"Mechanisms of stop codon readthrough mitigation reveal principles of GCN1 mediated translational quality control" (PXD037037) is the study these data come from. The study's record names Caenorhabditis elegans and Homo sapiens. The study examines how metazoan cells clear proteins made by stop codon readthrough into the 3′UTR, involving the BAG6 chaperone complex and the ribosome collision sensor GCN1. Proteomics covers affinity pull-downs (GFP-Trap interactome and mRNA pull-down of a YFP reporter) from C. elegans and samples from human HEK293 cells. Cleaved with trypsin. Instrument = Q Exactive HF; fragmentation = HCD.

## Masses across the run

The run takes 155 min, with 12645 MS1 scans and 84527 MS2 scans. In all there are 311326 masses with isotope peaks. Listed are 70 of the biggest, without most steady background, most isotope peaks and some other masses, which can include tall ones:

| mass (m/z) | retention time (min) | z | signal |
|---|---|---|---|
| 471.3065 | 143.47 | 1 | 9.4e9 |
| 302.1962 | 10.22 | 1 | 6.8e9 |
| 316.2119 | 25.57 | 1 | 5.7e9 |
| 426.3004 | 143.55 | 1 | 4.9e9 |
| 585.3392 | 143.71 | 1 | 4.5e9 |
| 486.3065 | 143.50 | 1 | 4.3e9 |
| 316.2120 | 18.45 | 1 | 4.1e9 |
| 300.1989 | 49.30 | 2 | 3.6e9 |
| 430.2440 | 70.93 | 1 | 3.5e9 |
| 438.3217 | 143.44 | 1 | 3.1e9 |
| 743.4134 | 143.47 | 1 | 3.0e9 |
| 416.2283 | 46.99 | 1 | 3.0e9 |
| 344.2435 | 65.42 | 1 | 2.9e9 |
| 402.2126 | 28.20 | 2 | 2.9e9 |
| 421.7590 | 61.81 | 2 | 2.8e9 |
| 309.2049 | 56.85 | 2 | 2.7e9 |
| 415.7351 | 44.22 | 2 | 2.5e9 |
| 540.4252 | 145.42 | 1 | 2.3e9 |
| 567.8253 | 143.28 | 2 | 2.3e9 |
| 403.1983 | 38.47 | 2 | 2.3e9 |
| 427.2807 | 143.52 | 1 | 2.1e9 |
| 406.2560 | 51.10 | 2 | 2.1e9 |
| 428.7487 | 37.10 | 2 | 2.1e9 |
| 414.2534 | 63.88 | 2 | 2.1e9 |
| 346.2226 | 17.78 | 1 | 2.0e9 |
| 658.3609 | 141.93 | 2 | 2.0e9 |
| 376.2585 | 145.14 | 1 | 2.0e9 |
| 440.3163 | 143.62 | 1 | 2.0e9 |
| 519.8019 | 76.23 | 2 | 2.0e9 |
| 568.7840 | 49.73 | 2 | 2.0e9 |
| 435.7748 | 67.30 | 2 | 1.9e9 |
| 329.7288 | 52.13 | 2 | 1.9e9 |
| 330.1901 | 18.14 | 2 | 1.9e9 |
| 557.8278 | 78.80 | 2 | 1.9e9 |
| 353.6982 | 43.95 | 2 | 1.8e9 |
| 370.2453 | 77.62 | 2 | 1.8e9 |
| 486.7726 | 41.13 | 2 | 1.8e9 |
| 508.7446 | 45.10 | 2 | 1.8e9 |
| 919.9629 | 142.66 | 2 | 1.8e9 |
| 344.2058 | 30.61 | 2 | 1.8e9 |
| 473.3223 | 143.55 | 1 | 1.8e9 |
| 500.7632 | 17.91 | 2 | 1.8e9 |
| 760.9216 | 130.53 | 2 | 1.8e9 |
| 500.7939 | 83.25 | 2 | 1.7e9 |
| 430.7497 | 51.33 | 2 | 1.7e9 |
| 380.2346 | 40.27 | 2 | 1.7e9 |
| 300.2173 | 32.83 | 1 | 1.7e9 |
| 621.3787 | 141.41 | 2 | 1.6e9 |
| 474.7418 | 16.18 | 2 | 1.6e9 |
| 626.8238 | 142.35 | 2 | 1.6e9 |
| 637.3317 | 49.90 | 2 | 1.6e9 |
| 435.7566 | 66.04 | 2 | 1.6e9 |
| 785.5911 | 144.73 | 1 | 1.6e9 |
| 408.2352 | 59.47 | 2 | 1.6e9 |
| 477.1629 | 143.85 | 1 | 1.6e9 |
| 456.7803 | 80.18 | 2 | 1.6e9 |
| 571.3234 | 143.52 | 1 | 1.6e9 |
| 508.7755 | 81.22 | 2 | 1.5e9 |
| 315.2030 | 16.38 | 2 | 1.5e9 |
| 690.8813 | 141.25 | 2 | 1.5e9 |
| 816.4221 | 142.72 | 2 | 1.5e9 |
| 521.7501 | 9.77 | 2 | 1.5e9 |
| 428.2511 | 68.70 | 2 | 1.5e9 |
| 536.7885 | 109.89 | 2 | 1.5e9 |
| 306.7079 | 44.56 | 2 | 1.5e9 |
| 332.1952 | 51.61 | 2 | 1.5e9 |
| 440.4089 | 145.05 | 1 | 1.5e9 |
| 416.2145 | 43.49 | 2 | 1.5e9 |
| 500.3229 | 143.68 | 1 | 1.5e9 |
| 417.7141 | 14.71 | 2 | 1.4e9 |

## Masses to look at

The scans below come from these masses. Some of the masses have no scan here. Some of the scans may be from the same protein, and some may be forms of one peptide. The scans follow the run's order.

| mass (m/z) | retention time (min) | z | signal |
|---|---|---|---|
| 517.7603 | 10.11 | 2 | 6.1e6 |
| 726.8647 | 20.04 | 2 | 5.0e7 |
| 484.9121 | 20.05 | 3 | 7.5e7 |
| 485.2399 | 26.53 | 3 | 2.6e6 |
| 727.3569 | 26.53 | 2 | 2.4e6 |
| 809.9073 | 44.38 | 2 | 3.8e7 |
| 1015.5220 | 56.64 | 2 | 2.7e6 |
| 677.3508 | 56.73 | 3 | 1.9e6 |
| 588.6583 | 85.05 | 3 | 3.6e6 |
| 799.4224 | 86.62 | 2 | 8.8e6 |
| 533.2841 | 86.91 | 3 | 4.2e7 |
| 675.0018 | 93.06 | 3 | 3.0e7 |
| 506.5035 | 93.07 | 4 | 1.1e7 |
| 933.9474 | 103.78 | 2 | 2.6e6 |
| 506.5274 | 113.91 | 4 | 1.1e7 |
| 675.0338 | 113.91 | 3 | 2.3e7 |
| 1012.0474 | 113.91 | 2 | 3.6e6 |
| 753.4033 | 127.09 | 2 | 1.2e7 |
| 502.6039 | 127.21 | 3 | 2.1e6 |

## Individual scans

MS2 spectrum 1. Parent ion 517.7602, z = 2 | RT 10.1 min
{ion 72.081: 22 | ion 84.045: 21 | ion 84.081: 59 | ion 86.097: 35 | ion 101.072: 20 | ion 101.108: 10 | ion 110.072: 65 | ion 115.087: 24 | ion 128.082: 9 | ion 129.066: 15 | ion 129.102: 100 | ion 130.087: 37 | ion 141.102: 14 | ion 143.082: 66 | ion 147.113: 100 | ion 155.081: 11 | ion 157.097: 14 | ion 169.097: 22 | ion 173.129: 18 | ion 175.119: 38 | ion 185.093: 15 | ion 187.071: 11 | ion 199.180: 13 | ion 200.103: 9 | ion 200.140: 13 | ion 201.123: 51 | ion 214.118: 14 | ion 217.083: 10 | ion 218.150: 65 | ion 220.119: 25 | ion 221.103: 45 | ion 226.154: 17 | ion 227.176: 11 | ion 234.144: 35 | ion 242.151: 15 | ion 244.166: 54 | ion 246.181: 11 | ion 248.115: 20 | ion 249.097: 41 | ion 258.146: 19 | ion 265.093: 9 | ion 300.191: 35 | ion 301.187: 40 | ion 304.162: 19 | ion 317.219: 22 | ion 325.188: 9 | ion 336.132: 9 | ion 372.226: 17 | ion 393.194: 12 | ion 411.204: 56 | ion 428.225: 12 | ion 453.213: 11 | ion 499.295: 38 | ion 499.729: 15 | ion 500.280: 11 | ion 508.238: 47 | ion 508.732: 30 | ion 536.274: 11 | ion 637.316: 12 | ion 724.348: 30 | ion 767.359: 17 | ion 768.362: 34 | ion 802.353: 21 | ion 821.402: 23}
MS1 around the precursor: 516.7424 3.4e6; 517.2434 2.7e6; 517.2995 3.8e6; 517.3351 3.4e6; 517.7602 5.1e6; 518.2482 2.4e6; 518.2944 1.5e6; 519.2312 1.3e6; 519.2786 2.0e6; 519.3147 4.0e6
Sequence: AAAPSTSSGASK, high, 99%
Protein: Ribosome-binding protein 1 (tcc-1, Q9GRZ9)
Ions assigned: 84.081 immonium K-NH3 | 101.108 immonium K | 115.087 a2 | 129.102 y1-H2O | 130.087 y1-NH3 | 143.082 b2 | 147.113 y1 | 214.118 b3 | 234.144 y2 | 411.204 y9++ | 637.316 y7 | 724.348 y8 | 821.402 y9

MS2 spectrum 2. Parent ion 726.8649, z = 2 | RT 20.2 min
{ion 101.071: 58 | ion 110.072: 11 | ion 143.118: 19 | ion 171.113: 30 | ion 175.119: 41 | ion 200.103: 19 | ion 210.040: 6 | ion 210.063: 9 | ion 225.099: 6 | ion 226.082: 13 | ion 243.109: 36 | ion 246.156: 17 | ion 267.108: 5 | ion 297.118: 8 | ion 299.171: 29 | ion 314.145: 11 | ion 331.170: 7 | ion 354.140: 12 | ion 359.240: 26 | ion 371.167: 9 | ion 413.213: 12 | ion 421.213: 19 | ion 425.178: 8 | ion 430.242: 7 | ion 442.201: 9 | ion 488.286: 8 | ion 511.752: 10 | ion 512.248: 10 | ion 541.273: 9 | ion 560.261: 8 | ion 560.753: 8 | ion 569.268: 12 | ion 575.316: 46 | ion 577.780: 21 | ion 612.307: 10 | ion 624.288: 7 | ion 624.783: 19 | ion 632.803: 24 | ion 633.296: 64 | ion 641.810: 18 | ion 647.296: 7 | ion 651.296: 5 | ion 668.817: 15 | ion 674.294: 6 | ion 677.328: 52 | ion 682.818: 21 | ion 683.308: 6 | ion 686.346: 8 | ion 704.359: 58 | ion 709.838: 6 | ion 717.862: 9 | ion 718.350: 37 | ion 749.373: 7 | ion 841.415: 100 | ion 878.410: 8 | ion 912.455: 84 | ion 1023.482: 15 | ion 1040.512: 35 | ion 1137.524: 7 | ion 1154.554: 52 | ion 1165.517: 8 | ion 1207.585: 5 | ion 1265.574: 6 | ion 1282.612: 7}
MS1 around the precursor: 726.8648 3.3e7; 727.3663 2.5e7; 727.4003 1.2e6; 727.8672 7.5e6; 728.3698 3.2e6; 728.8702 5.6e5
Sequence: VAQNQAHESELAR, high, 99%
Protein: Ribosome-binding protein 1 (tcc-1, Q9GRZ9)
Ions assigned: 101.071 immonium Q | 110.072 immonium H | 143.118 a2 | 171.113 b2 | 175.119 y1 | 200.103 internal AQ | 243.109 internal QN | 246.156 y2 | 267.108 internal HE | 299.171 b3 | 314.145 internal AQN | 354.140 internal HES | 359.240 y3 | 371.167 internal QNQ | 413.213 b4 | 421.213 y7++ | 425.178 internal AHES | 442.201 internal AQNQ | 488.286 y4 | 511.752 y9-H2O++ | 512.248 y9-NH3++ | 541.273 b5 | 569.268 y10-NH3++ | 575.316 y5 | 577.780 y10++ | 612.307 b6 | 632.803 y11-H2O++ | 633.296 y11-NH3++ | 641.810 y11++ | 668.817 y12-NH3++ | 677.328 y12++ | 686.346 y6-H2O | 704.359 y6 | 717.862 precursor-H2O++ | 718.350 precursor-NH3++ | 749.373 b7 | 841.415 y7 | 878.410 b8 | 912.455 y8 | 1023.482 y9-NH3 | 1040.512 y9 | 1137.524 y10-NH3 | 1154.554 y10 | 1265.574 y11-NH3 | 1282.612 y11

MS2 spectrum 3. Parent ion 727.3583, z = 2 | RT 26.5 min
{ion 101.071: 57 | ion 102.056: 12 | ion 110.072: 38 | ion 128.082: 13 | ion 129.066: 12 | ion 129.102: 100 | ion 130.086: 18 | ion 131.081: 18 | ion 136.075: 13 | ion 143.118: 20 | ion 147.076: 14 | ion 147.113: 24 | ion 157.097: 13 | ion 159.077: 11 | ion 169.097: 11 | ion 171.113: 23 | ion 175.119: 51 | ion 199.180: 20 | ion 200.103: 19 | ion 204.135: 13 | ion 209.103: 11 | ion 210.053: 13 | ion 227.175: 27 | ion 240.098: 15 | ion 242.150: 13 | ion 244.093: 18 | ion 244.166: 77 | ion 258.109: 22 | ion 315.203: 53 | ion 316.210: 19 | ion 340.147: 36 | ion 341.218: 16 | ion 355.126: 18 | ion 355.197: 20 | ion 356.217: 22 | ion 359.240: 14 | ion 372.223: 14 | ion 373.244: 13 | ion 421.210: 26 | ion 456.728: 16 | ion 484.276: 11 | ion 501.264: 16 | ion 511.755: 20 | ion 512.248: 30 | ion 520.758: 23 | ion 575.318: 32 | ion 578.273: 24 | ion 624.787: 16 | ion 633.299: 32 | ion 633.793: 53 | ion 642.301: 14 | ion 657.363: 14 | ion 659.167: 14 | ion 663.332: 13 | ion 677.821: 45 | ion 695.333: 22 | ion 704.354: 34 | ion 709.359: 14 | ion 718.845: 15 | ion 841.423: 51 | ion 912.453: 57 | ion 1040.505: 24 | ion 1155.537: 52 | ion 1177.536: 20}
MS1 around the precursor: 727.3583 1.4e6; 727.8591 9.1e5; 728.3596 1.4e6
Compared with scan 2, the neutral mass is about 0.99 Da heavier. The peaks in common include that scan's y1, y3, y5, y6, y7, y7++, y8 and y9. Moved by the same mass, divided by the ion's charge: scan 2's y10 to 1155.537, y10++ to 578.273, y11++ to 642.301, y12++ to 677.821.
Sequence: VAQN[Deamidated]QAHESELAR, high, 99%
Protein: Ribosome-binding protein 1 (tcc-1, Q9GRZ9)
Ions assigned: 101.071 immonium Q | 102.056 immonium E | 110.072 immonium H | 143.118 a2 | 171.113 b2 | 175.119 y1 | 200.103 internal AQ | 209.103 internal AH | 244.093 internal QN[Deamidated] | 359.240 y3 | 421.210 y7++ | 456.728 y8++ | 511.755 y9-H2O++ | 512.248 y9-NH3++ | 520.758 y9++ | 575.318 y5 | 578.273 y10++ | 633.299 y11-H2O++ | 633.793 y11-NH3++ | 642.301 y11++ | 677.821 y12++ | 704.354 y6 | 718.845 precursor-NH3++ | 841.423 y7 | 912.453 y8 | 1040.505 y9 | 1155.537 y10

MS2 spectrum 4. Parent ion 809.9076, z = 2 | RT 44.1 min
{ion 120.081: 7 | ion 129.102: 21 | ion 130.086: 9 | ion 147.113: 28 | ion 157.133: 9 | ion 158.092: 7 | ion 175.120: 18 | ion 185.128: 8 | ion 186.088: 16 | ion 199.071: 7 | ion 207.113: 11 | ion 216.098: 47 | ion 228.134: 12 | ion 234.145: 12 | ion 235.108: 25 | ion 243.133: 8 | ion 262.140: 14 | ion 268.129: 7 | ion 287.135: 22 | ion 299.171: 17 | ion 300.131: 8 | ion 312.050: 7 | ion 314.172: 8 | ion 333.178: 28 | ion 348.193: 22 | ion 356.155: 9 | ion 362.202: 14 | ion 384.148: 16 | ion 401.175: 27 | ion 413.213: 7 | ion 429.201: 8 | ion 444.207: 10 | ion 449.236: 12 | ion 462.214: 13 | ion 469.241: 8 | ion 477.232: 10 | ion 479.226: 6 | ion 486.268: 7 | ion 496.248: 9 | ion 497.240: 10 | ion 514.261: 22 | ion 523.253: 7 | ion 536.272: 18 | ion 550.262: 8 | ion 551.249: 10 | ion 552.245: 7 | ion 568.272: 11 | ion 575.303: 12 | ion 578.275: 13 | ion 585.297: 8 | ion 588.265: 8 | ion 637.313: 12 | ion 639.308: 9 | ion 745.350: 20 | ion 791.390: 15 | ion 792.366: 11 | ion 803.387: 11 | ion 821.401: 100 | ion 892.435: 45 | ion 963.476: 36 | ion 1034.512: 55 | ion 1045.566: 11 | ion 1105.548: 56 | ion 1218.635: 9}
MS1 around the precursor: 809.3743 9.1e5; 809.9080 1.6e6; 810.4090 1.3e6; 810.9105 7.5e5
Relative to scan 1, the neutral mass is about 584.29 Da heavier. Recurring here: scan 1's y1, y2, y7 and y9.
Sequence: TNANLAAAAPSTSSGASK, high, 99%
Protein: Ribosome-binding protein 1 (tcc-1, Q9GRZ9)
Ions assigned: 129.102 y1-H2O | 130.086 y1-NH3 | 147.113 y1 | 157.133 internal LA-CO | 158.092 internal NA-CO | 185.128 internal LA | 186.088 internal NA | 199.071 b2-NH3 | 216.098 b2 | 228.134 internal NL | 234.145 y2 | 287.135 b3 | 299.171 internal ANL | 300.131 internal NAN | 362.202 y4 | 384.148 b4-NH3 | 401.175 b4 | 413.213 internal NANL | 449.236 y5 | 486.268 a5 | 496.248 b5-H2O | 497.240 b5-NH3 | 514.261 b5 | 536.272 y6 | 568.272 b6-NH3 | 585.297 b6 | 637.313 y7 | 639.308 b7-NH3 | 803.387 y9-H2O | 821.401 y9 | 892.435 y10 | 963.476 y11 | 1034.512 y12 | 1105.548 y13 | 1218.635 y14

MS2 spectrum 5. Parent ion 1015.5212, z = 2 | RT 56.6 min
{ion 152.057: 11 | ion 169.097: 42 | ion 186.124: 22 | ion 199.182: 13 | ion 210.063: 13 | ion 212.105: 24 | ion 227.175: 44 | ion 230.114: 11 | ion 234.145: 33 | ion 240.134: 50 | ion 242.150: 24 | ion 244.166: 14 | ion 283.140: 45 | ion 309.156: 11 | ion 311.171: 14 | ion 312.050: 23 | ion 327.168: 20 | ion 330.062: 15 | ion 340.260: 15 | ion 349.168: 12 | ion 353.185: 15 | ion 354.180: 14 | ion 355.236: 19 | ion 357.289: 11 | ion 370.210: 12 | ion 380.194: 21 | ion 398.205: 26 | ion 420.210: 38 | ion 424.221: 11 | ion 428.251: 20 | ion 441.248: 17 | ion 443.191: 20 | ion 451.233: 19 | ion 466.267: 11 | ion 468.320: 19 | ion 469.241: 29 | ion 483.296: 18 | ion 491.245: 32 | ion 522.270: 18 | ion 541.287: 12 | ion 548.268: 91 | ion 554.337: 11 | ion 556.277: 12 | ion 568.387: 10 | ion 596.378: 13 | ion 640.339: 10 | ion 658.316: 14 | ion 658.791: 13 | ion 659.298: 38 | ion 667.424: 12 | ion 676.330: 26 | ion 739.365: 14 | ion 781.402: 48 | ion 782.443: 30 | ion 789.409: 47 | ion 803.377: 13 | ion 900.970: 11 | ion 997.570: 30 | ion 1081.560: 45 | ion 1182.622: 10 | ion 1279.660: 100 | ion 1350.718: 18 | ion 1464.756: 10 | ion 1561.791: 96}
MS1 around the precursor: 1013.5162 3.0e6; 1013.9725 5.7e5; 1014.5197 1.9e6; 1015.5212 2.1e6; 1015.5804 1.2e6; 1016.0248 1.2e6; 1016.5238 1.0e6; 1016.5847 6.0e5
Sequence: SAAPAAPNAPTPTAQQQPSPK, high, 99%
Protein: Ribosome-binding protein 1 (tcc-1, Q9GRZ9)
Ions assigned: 212.105 b3-H2O | 230.114 b3 | 240.134 internal AAP | 244.166 y2 | 283.140 internal APN | 309.156 b4-H2O | 311.171 internal AAPA | 327.168 b4 | 354.180 internal QQP | 370.210 a5 | 380.194 b5-H2O | 398.205 b5 | 428.251 y4 | 441.248 a6 | 451.233 b6-H2O | 469.241 b6 | 522.270 internal PAAPNA | 541.287 y10++ | 640.339 y12++ | 781.402 y15++ | 900.970 y18++ | 1081.560 y10 | 1182.622 y11 | 1279.660 y12 | 1350.718 y13 | 1464.756 y14 | 1561.791 y15

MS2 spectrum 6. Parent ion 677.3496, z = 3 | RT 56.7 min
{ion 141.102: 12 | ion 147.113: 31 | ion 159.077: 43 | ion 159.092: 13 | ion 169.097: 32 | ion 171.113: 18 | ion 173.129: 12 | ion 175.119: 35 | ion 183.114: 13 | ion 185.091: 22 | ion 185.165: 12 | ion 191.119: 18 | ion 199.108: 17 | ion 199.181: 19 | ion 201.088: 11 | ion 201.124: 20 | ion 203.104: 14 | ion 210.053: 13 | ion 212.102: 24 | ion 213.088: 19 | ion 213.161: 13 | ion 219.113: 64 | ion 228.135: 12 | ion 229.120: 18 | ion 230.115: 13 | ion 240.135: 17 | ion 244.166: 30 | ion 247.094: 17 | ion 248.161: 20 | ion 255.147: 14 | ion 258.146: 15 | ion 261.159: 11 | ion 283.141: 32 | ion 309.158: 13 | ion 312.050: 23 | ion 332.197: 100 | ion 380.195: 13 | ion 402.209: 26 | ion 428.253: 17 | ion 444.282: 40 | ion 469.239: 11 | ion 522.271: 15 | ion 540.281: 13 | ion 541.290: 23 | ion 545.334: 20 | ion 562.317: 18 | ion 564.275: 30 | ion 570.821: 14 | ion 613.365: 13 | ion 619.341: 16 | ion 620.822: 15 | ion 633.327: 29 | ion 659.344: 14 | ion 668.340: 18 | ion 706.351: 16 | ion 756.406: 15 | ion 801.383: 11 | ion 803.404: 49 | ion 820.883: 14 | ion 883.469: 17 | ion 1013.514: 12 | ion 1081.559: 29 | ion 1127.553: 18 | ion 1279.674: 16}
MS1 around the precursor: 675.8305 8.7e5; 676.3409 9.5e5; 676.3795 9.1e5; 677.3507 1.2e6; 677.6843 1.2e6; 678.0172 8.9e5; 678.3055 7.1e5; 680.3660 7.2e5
The same neutral mass as scan 5, in a different charge state and at about the same time. Shared peaks include that scan's b3, b6, y2, y4, y10, y10++ and y12.
Sequence: SAAPAAPNAPTPTAQQQPSPK, fairly high, 90%
Protein: Ribosome-binding protein 1 (tcc-1, Q9GRZ9)
Ions assigned: 147.113 y1 | 159.077 b2 | 212.102 b3-H2O | 230.115 b3 | 240.135 internal AAP | 244.166 y2 | 283.141 internal APN | 309.158 b4-H2O | 380.195 b5-H2O | 428.253 y4 | 469.239 b6 | 522.271 internal PAAPNA | 541.290 y10++ | 883.469 y8 | 1081.559 y10 | 1279.674 y12

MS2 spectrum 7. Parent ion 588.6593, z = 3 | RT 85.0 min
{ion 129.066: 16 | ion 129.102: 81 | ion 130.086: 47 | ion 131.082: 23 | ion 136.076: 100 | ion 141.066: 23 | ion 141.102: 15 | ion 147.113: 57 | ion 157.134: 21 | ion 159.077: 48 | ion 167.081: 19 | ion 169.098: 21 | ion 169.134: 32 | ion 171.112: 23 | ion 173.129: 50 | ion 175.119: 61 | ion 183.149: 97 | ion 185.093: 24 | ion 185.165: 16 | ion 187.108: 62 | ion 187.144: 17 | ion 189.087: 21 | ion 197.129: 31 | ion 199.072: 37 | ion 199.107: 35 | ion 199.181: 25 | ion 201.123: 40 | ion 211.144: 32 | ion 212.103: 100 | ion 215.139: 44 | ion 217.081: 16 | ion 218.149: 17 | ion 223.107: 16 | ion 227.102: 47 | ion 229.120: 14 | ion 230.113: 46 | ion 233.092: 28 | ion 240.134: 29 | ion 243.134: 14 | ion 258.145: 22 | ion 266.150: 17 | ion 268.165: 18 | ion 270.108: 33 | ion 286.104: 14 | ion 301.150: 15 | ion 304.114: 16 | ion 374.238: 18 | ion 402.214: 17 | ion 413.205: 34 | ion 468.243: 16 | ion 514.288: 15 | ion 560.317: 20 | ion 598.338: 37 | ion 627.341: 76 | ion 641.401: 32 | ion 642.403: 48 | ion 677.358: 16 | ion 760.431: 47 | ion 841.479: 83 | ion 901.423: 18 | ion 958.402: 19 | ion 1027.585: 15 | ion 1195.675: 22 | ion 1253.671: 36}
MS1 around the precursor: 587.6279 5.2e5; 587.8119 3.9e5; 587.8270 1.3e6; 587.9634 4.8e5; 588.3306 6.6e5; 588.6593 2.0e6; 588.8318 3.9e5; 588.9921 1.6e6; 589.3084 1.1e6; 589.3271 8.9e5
Sequence: ASAAPIPEK[Carboxymethyl]PEIQVQK, medium, 75%
Protein: Ribosome-binding protein 1 (tcc-1, Q9GRZ9), if the peptide is right
Ions assigned: 129.102 y1-H2O | 130.086 y1-NH3 | 131.082 a2 | 141.066 b2-H2O | 147.113 y1 | 159.077 b2 | 212.103 b3-H2O | 230.113 b3 | 240.134 internal AAP | 258.145 y2-NH3 | 301.150 b4 | 374.238 y3 | 413.205 internal PEK[Carboxymethyl] | 468.243 internal PEIQ | 514.288 y8++ | 627.341 y10++ | 841.479 y7 | 1027.585 y8 | 1253.671 y10

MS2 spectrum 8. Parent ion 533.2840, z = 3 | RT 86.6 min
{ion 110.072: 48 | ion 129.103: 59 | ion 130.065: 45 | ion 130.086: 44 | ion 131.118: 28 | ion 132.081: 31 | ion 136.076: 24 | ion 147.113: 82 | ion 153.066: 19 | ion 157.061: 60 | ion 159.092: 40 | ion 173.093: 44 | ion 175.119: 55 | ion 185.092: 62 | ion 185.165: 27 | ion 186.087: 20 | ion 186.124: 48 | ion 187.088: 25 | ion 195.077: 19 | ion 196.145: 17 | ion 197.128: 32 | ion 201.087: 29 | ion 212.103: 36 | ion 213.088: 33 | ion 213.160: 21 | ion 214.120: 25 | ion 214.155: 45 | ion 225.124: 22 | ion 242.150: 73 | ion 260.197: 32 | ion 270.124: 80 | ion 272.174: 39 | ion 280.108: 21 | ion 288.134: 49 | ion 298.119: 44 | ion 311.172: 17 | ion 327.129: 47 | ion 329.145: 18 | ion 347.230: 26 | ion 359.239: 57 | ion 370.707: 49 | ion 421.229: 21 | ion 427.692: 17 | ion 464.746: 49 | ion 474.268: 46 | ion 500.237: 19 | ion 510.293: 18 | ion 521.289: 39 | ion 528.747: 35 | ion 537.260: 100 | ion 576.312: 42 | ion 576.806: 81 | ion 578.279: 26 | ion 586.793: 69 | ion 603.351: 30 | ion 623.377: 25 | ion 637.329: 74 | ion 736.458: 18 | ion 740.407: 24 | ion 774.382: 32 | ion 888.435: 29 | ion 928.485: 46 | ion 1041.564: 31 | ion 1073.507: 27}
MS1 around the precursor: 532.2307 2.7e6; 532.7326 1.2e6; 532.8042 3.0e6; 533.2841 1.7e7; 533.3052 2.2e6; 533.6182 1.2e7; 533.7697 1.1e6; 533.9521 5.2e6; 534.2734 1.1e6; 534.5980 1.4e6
Sequence: EWIQLSTHNQTLK, high, 99%
Protein: Ribosome-binding protein 1 (tcc-1, Q9GRZ9)
Ions assigned: 110.072 immonium H | 129.103 y1-H2O | 130.086 y1-NH3 | 147.113 y1 | 159.092 immonium W | 260.197 y2 | 288.134 a2 | 298.119 b2-H2O | 370.707 y6++ | 421.229 y7++ | 464.746 y8++ | 521.289 y9++ | 576.312 y10-H2O++ | 576.806 y10-NH3++ | 603.351 y5 | 740.407 y6 | 928.485 y8 | 1041.564 y9

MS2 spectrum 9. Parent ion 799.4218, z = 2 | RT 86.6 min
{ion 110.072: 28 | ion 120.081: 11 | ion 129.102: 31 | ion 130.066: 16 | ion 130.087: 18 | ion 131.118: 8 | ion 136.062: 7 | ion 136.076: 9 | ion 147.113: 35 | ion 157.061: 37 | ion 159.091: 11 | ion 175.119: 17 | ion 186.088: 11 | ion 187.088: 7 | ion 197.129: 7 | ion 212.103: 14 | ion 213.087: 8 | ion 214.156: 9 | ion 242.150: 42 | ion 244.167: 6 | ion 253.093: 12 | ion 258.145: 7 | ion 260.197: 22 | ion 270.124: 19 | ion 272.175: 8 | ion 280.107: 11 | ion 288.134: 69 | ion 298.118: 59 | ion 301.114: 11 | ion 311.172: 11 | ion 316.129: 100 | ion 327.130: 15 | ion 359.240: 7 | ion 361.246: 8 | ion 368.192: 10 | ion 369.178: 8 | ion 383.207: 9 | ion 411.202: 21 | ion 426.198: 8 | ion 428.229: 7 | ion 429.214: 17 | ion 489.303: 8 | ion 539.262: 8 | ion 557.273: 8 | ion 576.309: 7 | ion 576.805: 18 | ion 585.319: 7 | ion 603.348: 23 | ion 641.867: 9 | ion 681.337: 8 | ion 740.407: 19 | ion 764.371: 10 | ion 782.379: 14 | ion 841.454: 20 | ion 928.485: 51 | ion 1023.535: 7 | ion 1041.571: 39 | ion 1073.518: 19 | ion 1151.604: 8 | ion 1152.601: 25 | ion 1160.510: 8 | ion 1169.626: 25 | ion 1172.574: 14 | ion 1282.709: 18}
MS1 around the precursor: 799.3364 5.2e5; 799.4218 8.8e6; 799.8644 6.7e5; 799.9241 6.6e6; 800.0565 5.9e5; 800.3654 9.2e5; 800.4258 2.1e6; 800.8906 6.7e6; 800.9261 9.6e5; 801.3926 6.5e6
The same neutral mass as scan 8, at another charge and at about the same time. Shared peaks include that scan's y1, y2, y5, y6, y8 and y9.
Sequence: EWIQLSTHNQTLK, high, 99%
Protein: Ribosome-binding protein 1 (tcc-1, Q9GRZ9)
Ions assigned: 110.072 immonium H | 129.102 y1-H2O | 130.087 y1-NH3 | 147.113 y1 | 159.091 immonium W | 214.156 internal IQ-CO | 242.150 internal IQ | 260.197 y2 | 288.134 a2 | 298.118 b2-H2O | 316.129 b2 | 361.246 y3 | 411.202 b3-H2O | 428.229 internal WIQ | 429.214 b3 | 489.303 y4 | 539.262 b4-H2O | 557.273 b4 | 576.309 y10-H2O++ | 576.805 y10-NH3++ | 585.319 y10++ | 603.348 y5 | 641.867 y11++ | 740.407 y6 | 841.454 y7 | 928.485 y8 | 1041.571 y9 | 1152.601 y10-NH3 | 1169.626 y10 | 1282.709 y11

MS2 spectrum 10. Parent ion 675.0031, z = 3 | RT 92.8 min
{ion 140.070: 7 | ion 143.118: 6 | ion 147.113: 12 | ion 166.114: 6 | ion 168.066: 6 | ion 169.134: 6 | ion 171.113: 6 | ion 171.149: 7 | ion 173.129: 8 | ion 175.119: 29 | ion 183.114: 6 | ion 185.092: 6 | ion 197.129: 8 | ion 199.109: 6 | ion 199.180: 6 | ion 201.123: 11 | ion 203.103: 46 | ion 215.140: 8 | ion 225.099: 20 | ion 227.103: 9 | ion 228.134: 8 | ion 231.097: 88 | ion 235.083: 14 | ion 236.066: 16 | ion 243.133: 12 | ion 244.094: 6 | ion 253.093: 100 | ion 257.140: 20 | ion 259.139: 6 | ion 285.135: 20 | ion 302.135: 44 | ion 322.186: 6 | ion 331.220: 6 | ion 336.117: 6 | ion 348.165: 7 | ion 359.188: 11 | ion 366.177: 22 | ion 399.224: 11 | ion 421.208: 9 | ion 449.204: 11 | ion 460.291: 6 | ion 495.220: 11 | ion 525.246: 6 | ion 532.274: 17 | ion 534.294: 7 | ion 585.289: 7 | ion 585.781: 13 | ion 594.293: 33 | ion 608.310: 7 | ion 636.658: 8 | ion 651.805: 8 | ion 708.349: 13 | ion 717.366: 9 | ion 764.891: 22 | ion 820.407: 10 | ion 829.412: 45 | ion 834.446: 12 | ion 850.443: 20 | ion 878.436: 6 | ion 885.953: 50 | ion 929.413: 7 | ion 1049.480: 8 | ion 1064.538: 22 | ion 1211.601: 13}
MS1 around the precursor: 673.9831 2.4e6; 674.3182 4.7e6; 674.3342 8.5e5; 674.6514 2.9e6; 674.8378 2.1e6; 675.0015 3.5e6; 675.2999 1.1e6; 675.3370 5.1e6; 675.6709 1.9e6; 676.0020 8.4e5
Sequence: DHLELIDQLNDEQERR, high, 99%
Protein: Ribosome-binding protein 1 (tcc-1, Q9GRZ9)
Ions assigned: 166.114 y2++ | 175.119 y1 | 215.140 internal LE-CO | 225.099 a2 | 228.134 internal LN | 235.083 b2-H2O | 243.133 internal LE | 244.094 internal DQ | 253.093 b2 | 331.220 y2 | 348.165 b3-H2O | 359.188 y5++ | 366.177 b3 | 495.220 b4 | 585.289 y9-H2O++ | 585.781 y9-NH3++ | 594.293 y9++ | 608.310 b5 | 636.658 y15+++ | 651.805 y10++ | 708.349 y11++ | 717.366 y5 | 764.891 y12++ | 820.407 y13-H2O++ | 829.412 y13++ | 885.953 y14++ | 929.413 y7-NH3

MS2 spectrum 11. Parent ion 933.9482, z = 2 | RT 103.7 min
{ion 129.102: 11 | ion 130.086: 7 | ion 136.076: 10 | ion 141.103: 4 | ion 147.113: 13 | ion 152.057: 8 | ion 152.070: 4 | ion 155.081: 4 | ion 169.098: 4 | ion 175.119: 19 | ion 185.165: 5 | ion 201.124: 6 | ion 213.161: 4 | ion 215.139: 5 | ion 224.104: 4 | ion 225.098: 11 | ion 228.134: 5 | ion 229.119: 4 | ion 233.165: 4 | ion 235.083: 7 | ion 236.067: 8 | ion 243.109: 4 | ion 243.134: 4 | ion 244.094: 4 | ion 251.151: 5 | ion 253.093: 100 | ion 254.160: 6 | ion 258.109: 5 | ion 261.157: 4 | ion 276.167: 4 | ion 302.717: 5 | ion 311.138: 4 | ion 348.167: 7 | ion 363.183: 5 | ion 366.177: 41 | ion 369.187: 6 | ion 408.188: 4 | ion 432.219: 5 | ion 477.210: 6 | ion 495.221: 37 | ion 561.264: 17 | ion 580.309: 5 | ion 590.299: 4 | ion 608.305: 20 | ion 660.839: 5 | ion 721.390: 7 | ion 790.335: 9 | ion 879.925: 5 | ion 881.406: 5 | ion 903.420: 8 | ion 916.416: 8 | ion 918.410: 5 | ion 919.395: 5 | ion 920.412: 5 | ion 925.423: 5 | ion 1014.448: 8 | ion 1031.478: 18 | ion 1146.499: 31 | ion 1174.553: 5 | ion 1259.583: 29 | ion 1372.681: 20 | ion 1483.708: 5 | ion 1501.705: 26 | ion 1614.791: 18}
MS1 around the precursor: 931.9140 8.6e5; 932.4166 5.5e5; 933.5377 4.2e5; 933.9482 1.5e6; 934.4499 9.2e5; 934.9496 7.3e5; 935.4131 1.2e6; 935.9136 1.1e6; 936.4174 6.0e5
Against scan 10, the neutral mass is about 156.11 Da lighter. Shared peaks include that scan's b2, b3, b4, b5 and y1. Shifted by that mass: scan 10's y5 to 561.264 (y4 here).
Sequence: DHLELIDQLNDEQER, high, 99%
Protein: Ribosome-binding protein 1 (tcc-1, Q9GRZ9)
Ions assigned: 175.119 y1 | 201.124 internal ID-CO | 215.139 internal LE-CO | 225.098 a2 | 228.134 internal LN | 229.119 internal ID | 235.083 b2-H2O | 243.134 internal LE | 244.094 internal DQ | 251.151 internal HL | 253.093 b2 | 258.109 internal EQ | 348.167 b3-H2O | 366.177 b3 | 432.219 y3 | 477.210 b4-H2O | 495.221 b4 | 561.264 y4 | 580.309 a5 | 590.299 b5-H2O | 608.305 b5 | 721.390 b6 | 790.335 y6 | 903.420 y7 | 925.423 precursor-NH3++ | 1014.448 y8-NH3 | 1031.478 y8 | 1146.499 y9 | 1259.583 y10 | 1372.681 y11 | 1483.708 y12-H2O | 1501.705 y12 | 1614.791 y13

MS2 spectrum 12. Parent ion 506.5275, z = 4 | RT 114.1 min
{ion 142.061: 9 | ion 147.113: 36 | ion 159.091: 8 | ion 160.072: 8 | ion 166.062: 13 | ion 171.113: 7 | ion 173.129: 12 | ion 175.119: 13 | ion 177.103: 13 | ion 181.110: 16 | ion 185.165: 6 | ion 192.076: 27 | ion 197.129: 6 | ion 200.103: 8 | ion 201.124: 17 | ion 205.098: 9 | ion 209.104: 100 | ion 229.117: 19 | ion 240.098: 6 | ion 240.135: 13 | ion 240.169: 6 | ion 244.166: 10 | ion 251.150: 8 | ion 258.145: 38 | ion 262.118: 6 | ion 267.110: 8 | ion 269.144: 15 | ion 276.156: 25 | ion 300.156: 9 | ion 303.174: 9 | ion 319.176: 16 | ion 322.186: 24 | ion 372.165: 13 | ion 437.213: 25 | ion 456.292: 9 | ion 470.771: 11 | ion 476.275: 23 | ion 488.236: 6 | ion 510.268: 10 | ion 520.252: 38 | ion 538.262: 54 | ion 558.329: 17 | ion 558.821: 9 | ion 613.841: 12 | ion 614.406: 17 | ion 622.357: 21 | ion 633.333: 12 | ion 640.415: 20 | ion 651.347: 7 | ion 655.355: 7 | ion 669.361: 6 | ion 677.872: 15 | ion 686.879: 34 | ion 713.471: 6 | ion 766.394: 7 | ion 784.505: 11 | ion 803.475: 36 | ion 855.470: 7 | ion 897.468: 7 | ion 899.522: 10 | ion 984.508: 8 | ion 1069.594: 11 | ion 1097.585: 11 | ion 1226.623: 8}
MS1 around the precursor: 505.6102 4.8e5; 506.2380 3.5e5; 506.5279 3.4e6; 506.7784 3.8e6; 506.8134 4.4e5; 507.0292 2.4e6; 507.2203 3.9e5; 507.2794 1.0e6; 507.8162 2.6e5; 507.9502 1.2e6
Sequence: AHLDTIEQLREQISIEK, high, 99%
Protein: Ribosome-binding protein 1 (tcc-1, Q9GRZ9)
Ions assigned: 147.113 y1 | 173.129 internal IS-CO | 181.110 a2 | 201.124 internal IS | 209.104 b2 | 229.117 internal LD | 251.150 internal HL | 258.145 y2-H2O | 276.156 y2 | 322.186 b3 | 437.213 b4 | 476.275 y4 | 510.268 a5 | 520.252 b5-H2O | 538.262 b5 | 558.329 y9++ | 613.841 y10-NH3++ | 622.357 y10++ | 633.333 b6-H2O | 651.347 b6 | 677.872 y11-H2O++ | 686.879 y11++

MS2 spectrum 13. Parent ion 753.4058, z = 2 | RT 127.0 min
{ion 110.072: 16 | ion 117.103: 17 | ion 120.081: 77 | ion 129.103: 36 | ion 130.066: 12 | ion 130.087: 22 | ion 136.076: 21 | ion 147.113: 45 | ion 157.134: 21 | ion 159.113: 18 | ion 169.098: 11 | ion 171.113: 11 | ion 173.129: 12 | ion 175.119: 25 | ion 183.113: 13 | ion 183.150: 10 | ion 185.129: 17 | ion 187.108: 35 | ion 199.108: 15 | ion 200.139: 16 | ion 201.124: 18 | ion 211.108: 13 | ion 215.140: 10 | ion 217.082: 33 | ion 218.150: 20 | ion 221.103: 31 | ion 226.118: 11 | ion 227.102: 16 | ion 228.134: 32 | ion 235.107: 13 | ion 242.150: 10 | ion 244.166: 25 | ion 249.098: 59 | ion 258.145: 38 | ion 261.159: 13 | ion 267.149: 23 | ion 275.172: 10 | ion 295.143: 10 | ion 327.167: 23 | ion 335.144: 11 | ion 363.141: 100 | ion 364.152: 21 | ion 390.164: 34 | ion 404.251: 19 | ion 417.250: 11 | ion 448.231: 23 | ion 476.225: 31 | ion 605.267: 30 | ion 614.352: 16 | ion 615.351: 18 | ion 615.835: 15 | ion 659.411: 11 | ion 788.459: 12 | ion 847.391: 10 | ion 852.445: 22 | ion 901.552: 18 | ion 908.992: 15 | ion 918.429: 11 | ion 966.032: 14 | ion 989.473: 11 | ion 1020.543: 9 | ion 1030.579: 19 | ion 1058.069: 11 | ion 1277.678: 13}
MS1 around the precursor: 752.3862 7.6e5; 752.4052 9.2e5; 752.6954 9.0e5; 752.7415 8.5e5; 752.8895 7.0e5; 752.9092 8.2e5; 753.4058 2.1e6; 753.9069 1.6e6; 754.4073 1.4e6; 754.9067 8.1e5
Sequence: [Gln->pyro-Glu]-QHNLELEAALSVAK, high, 99%
Protein: Ribosome-binding protein 1 (tcc-1, Q9GRZ9)
Ions assigned: 110.072 immonium H | 129.103 y1-H2O | 130.087 y1-NH3 | 147.113 y1 | 200.139 y2-H2O | 201.124 y2-NH3 | 218.150 y2 | 221.103 a2 | 249.098 b2 | 258.145 internal SVA | 335.144 a3 | 363.141 b3 | 404.251 y4 | 448.231 a4 | 476.225 b4 | 605.267 b5 | 659.411 y7 | 788.459 y8 | 847.391 b7 | 918.429 b8 | 989.473 b9 | 1030.579 y10

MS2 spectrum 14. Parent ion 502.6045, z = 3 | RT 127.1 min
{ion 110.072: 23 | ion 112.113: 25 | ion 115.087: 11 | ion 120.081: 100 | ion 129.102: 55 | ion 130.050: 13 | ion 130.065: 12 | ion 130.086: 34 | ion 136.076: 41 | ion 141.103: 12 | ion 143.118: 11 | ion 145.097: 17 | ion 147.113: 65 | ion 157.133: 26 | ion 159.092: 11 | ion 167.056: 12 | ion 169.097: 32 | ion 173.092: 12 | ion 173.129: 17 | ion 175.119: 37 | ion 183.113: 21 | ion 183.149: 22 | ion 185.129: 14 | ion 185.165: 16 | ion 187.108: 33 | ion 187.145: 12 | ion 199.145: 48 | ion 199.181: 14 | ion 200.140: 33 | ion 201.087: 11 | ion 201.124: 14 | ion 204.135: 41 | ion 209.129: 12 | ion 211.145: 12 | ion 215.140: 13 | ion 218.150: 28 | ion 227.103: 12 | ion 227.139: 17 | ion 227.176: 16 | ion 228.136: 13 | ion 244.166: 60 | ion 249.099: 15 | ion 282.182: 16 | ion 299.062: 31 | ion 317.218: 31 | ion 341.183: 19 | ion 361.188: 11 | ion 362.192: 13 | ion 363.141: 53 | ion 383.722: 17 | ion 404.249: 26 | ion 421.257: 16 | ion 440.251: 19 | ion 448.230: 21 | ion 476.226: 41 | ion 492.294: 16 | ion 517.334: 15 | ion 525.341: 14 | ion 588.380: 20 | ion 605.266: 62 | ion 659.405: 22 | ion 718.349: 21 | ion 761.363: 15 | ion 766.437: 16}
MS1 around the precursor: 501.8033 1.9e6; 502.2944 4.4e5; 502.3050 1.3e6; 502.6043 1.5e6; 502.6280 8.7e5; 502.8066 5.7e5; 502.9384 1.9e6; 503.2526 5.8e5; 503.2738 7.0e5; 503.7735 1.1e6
Same neutral mass as scan 13, in a different charge state and at about the same time. Recurring here: that scan's b2, b3, b4, b5, y1, y2, y4 and y7.
Sequence: [Gln->pyro-Glu]-QHNLELEAALSVAK, high, 99%
Protein: Ribosome-binding protein 1 (tcc-1, Q9GRZ9)
Ions assigned: 110.072 immonium H | 129.102 y1-H2O | 130.086 y1-NH3 | 147.113 y1 | 200.140 y2-H2O | 201.124 y2-NH3 | 218.150 y2 | 249.099 b2 | 317.218 y3 | 363.141 b3 | 404.249 y4 | 448.230 a4 | 476.226 b4 | 517.334 y5 | 588.380 y6 | 605.266 b5 | 659.405 y7 | 718.349 b6

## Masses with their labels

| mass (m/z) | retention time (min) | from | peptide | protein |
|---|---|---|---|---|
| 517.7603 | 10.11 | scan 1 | AAAPSTSSGASK | tcc-1 |
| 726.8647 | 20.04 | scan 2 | VAQNQAHESELAR | tcc-1 |
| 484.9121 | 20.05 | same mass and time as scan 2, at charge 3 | VAQNQAHESELAR | tcc-1 |
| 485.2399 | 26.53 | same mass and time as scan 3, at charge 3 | VAQN[Deamidated]QAHESELAR | tcc-1 |
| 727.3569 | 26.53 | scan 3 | VAQN[Deamidated]QAHESELAR | tcc-1 |
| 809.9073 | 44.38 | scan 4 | TNANLAAAAPSTSSGASK | tcc-1 |
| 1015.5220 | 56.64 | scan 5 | SAAPAAPNAPTPTAQQQPSPK | tcc-1 |
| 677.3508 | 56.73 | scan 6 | SAAPAAPNAPTPTAQQQPSPK | tcc-1 |
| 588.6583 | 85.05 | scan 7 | ASAAPIPEK[Carboxymethyl]PEIQVQK (uncertain) | tcc-1, if the peptide is right |
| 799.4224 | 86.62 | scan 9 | EWIQLSTHNQTLK | tcc-1 |
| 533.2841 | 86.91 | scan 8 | EWIQLSTHNQTLK | tcc-1 |
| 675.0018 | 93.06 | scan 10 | DHLELIDQLNDEQERR | tcc-1 |
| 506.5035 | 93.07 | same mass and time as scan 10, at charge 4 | DHLELIDQLNDEQERR | tcc-1 |
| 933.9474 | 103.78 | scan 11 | DHLELIDQLNDEQER | tcc-1 |
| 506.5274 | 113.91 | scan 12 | AHLDTIEQLREQISIEK | tcc-1 |
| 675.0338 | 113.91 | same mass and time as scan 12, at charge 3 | AHLDTIEQLREQISIEK | tcc-1 |
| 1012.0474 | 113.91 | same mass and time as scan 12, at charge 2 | AHLDTIEQLREQISIEK | tcc-1 |
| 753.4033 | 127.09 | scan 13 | [Gln->pyro-Glu]-QHNLELEAALSVAK | tcc-1 |
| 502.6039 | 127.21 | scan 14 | [Gln->pyro-Glu]-QHNLELEAALSVAK | tcc-1 |

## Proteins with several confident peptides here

- Scans 1, 2, 3, 4, 5, 6, 8, 9, 10, 11, 12, 13 and 14: 9 peptides of Ribosome-binding protein 1 (tcc-1, Q9GRZ9). These scans cover residues 83-103, 236-248, 358-384, 443-459, 496-513 and 648-663 of its 676 residues. Scan 7 may belong here too.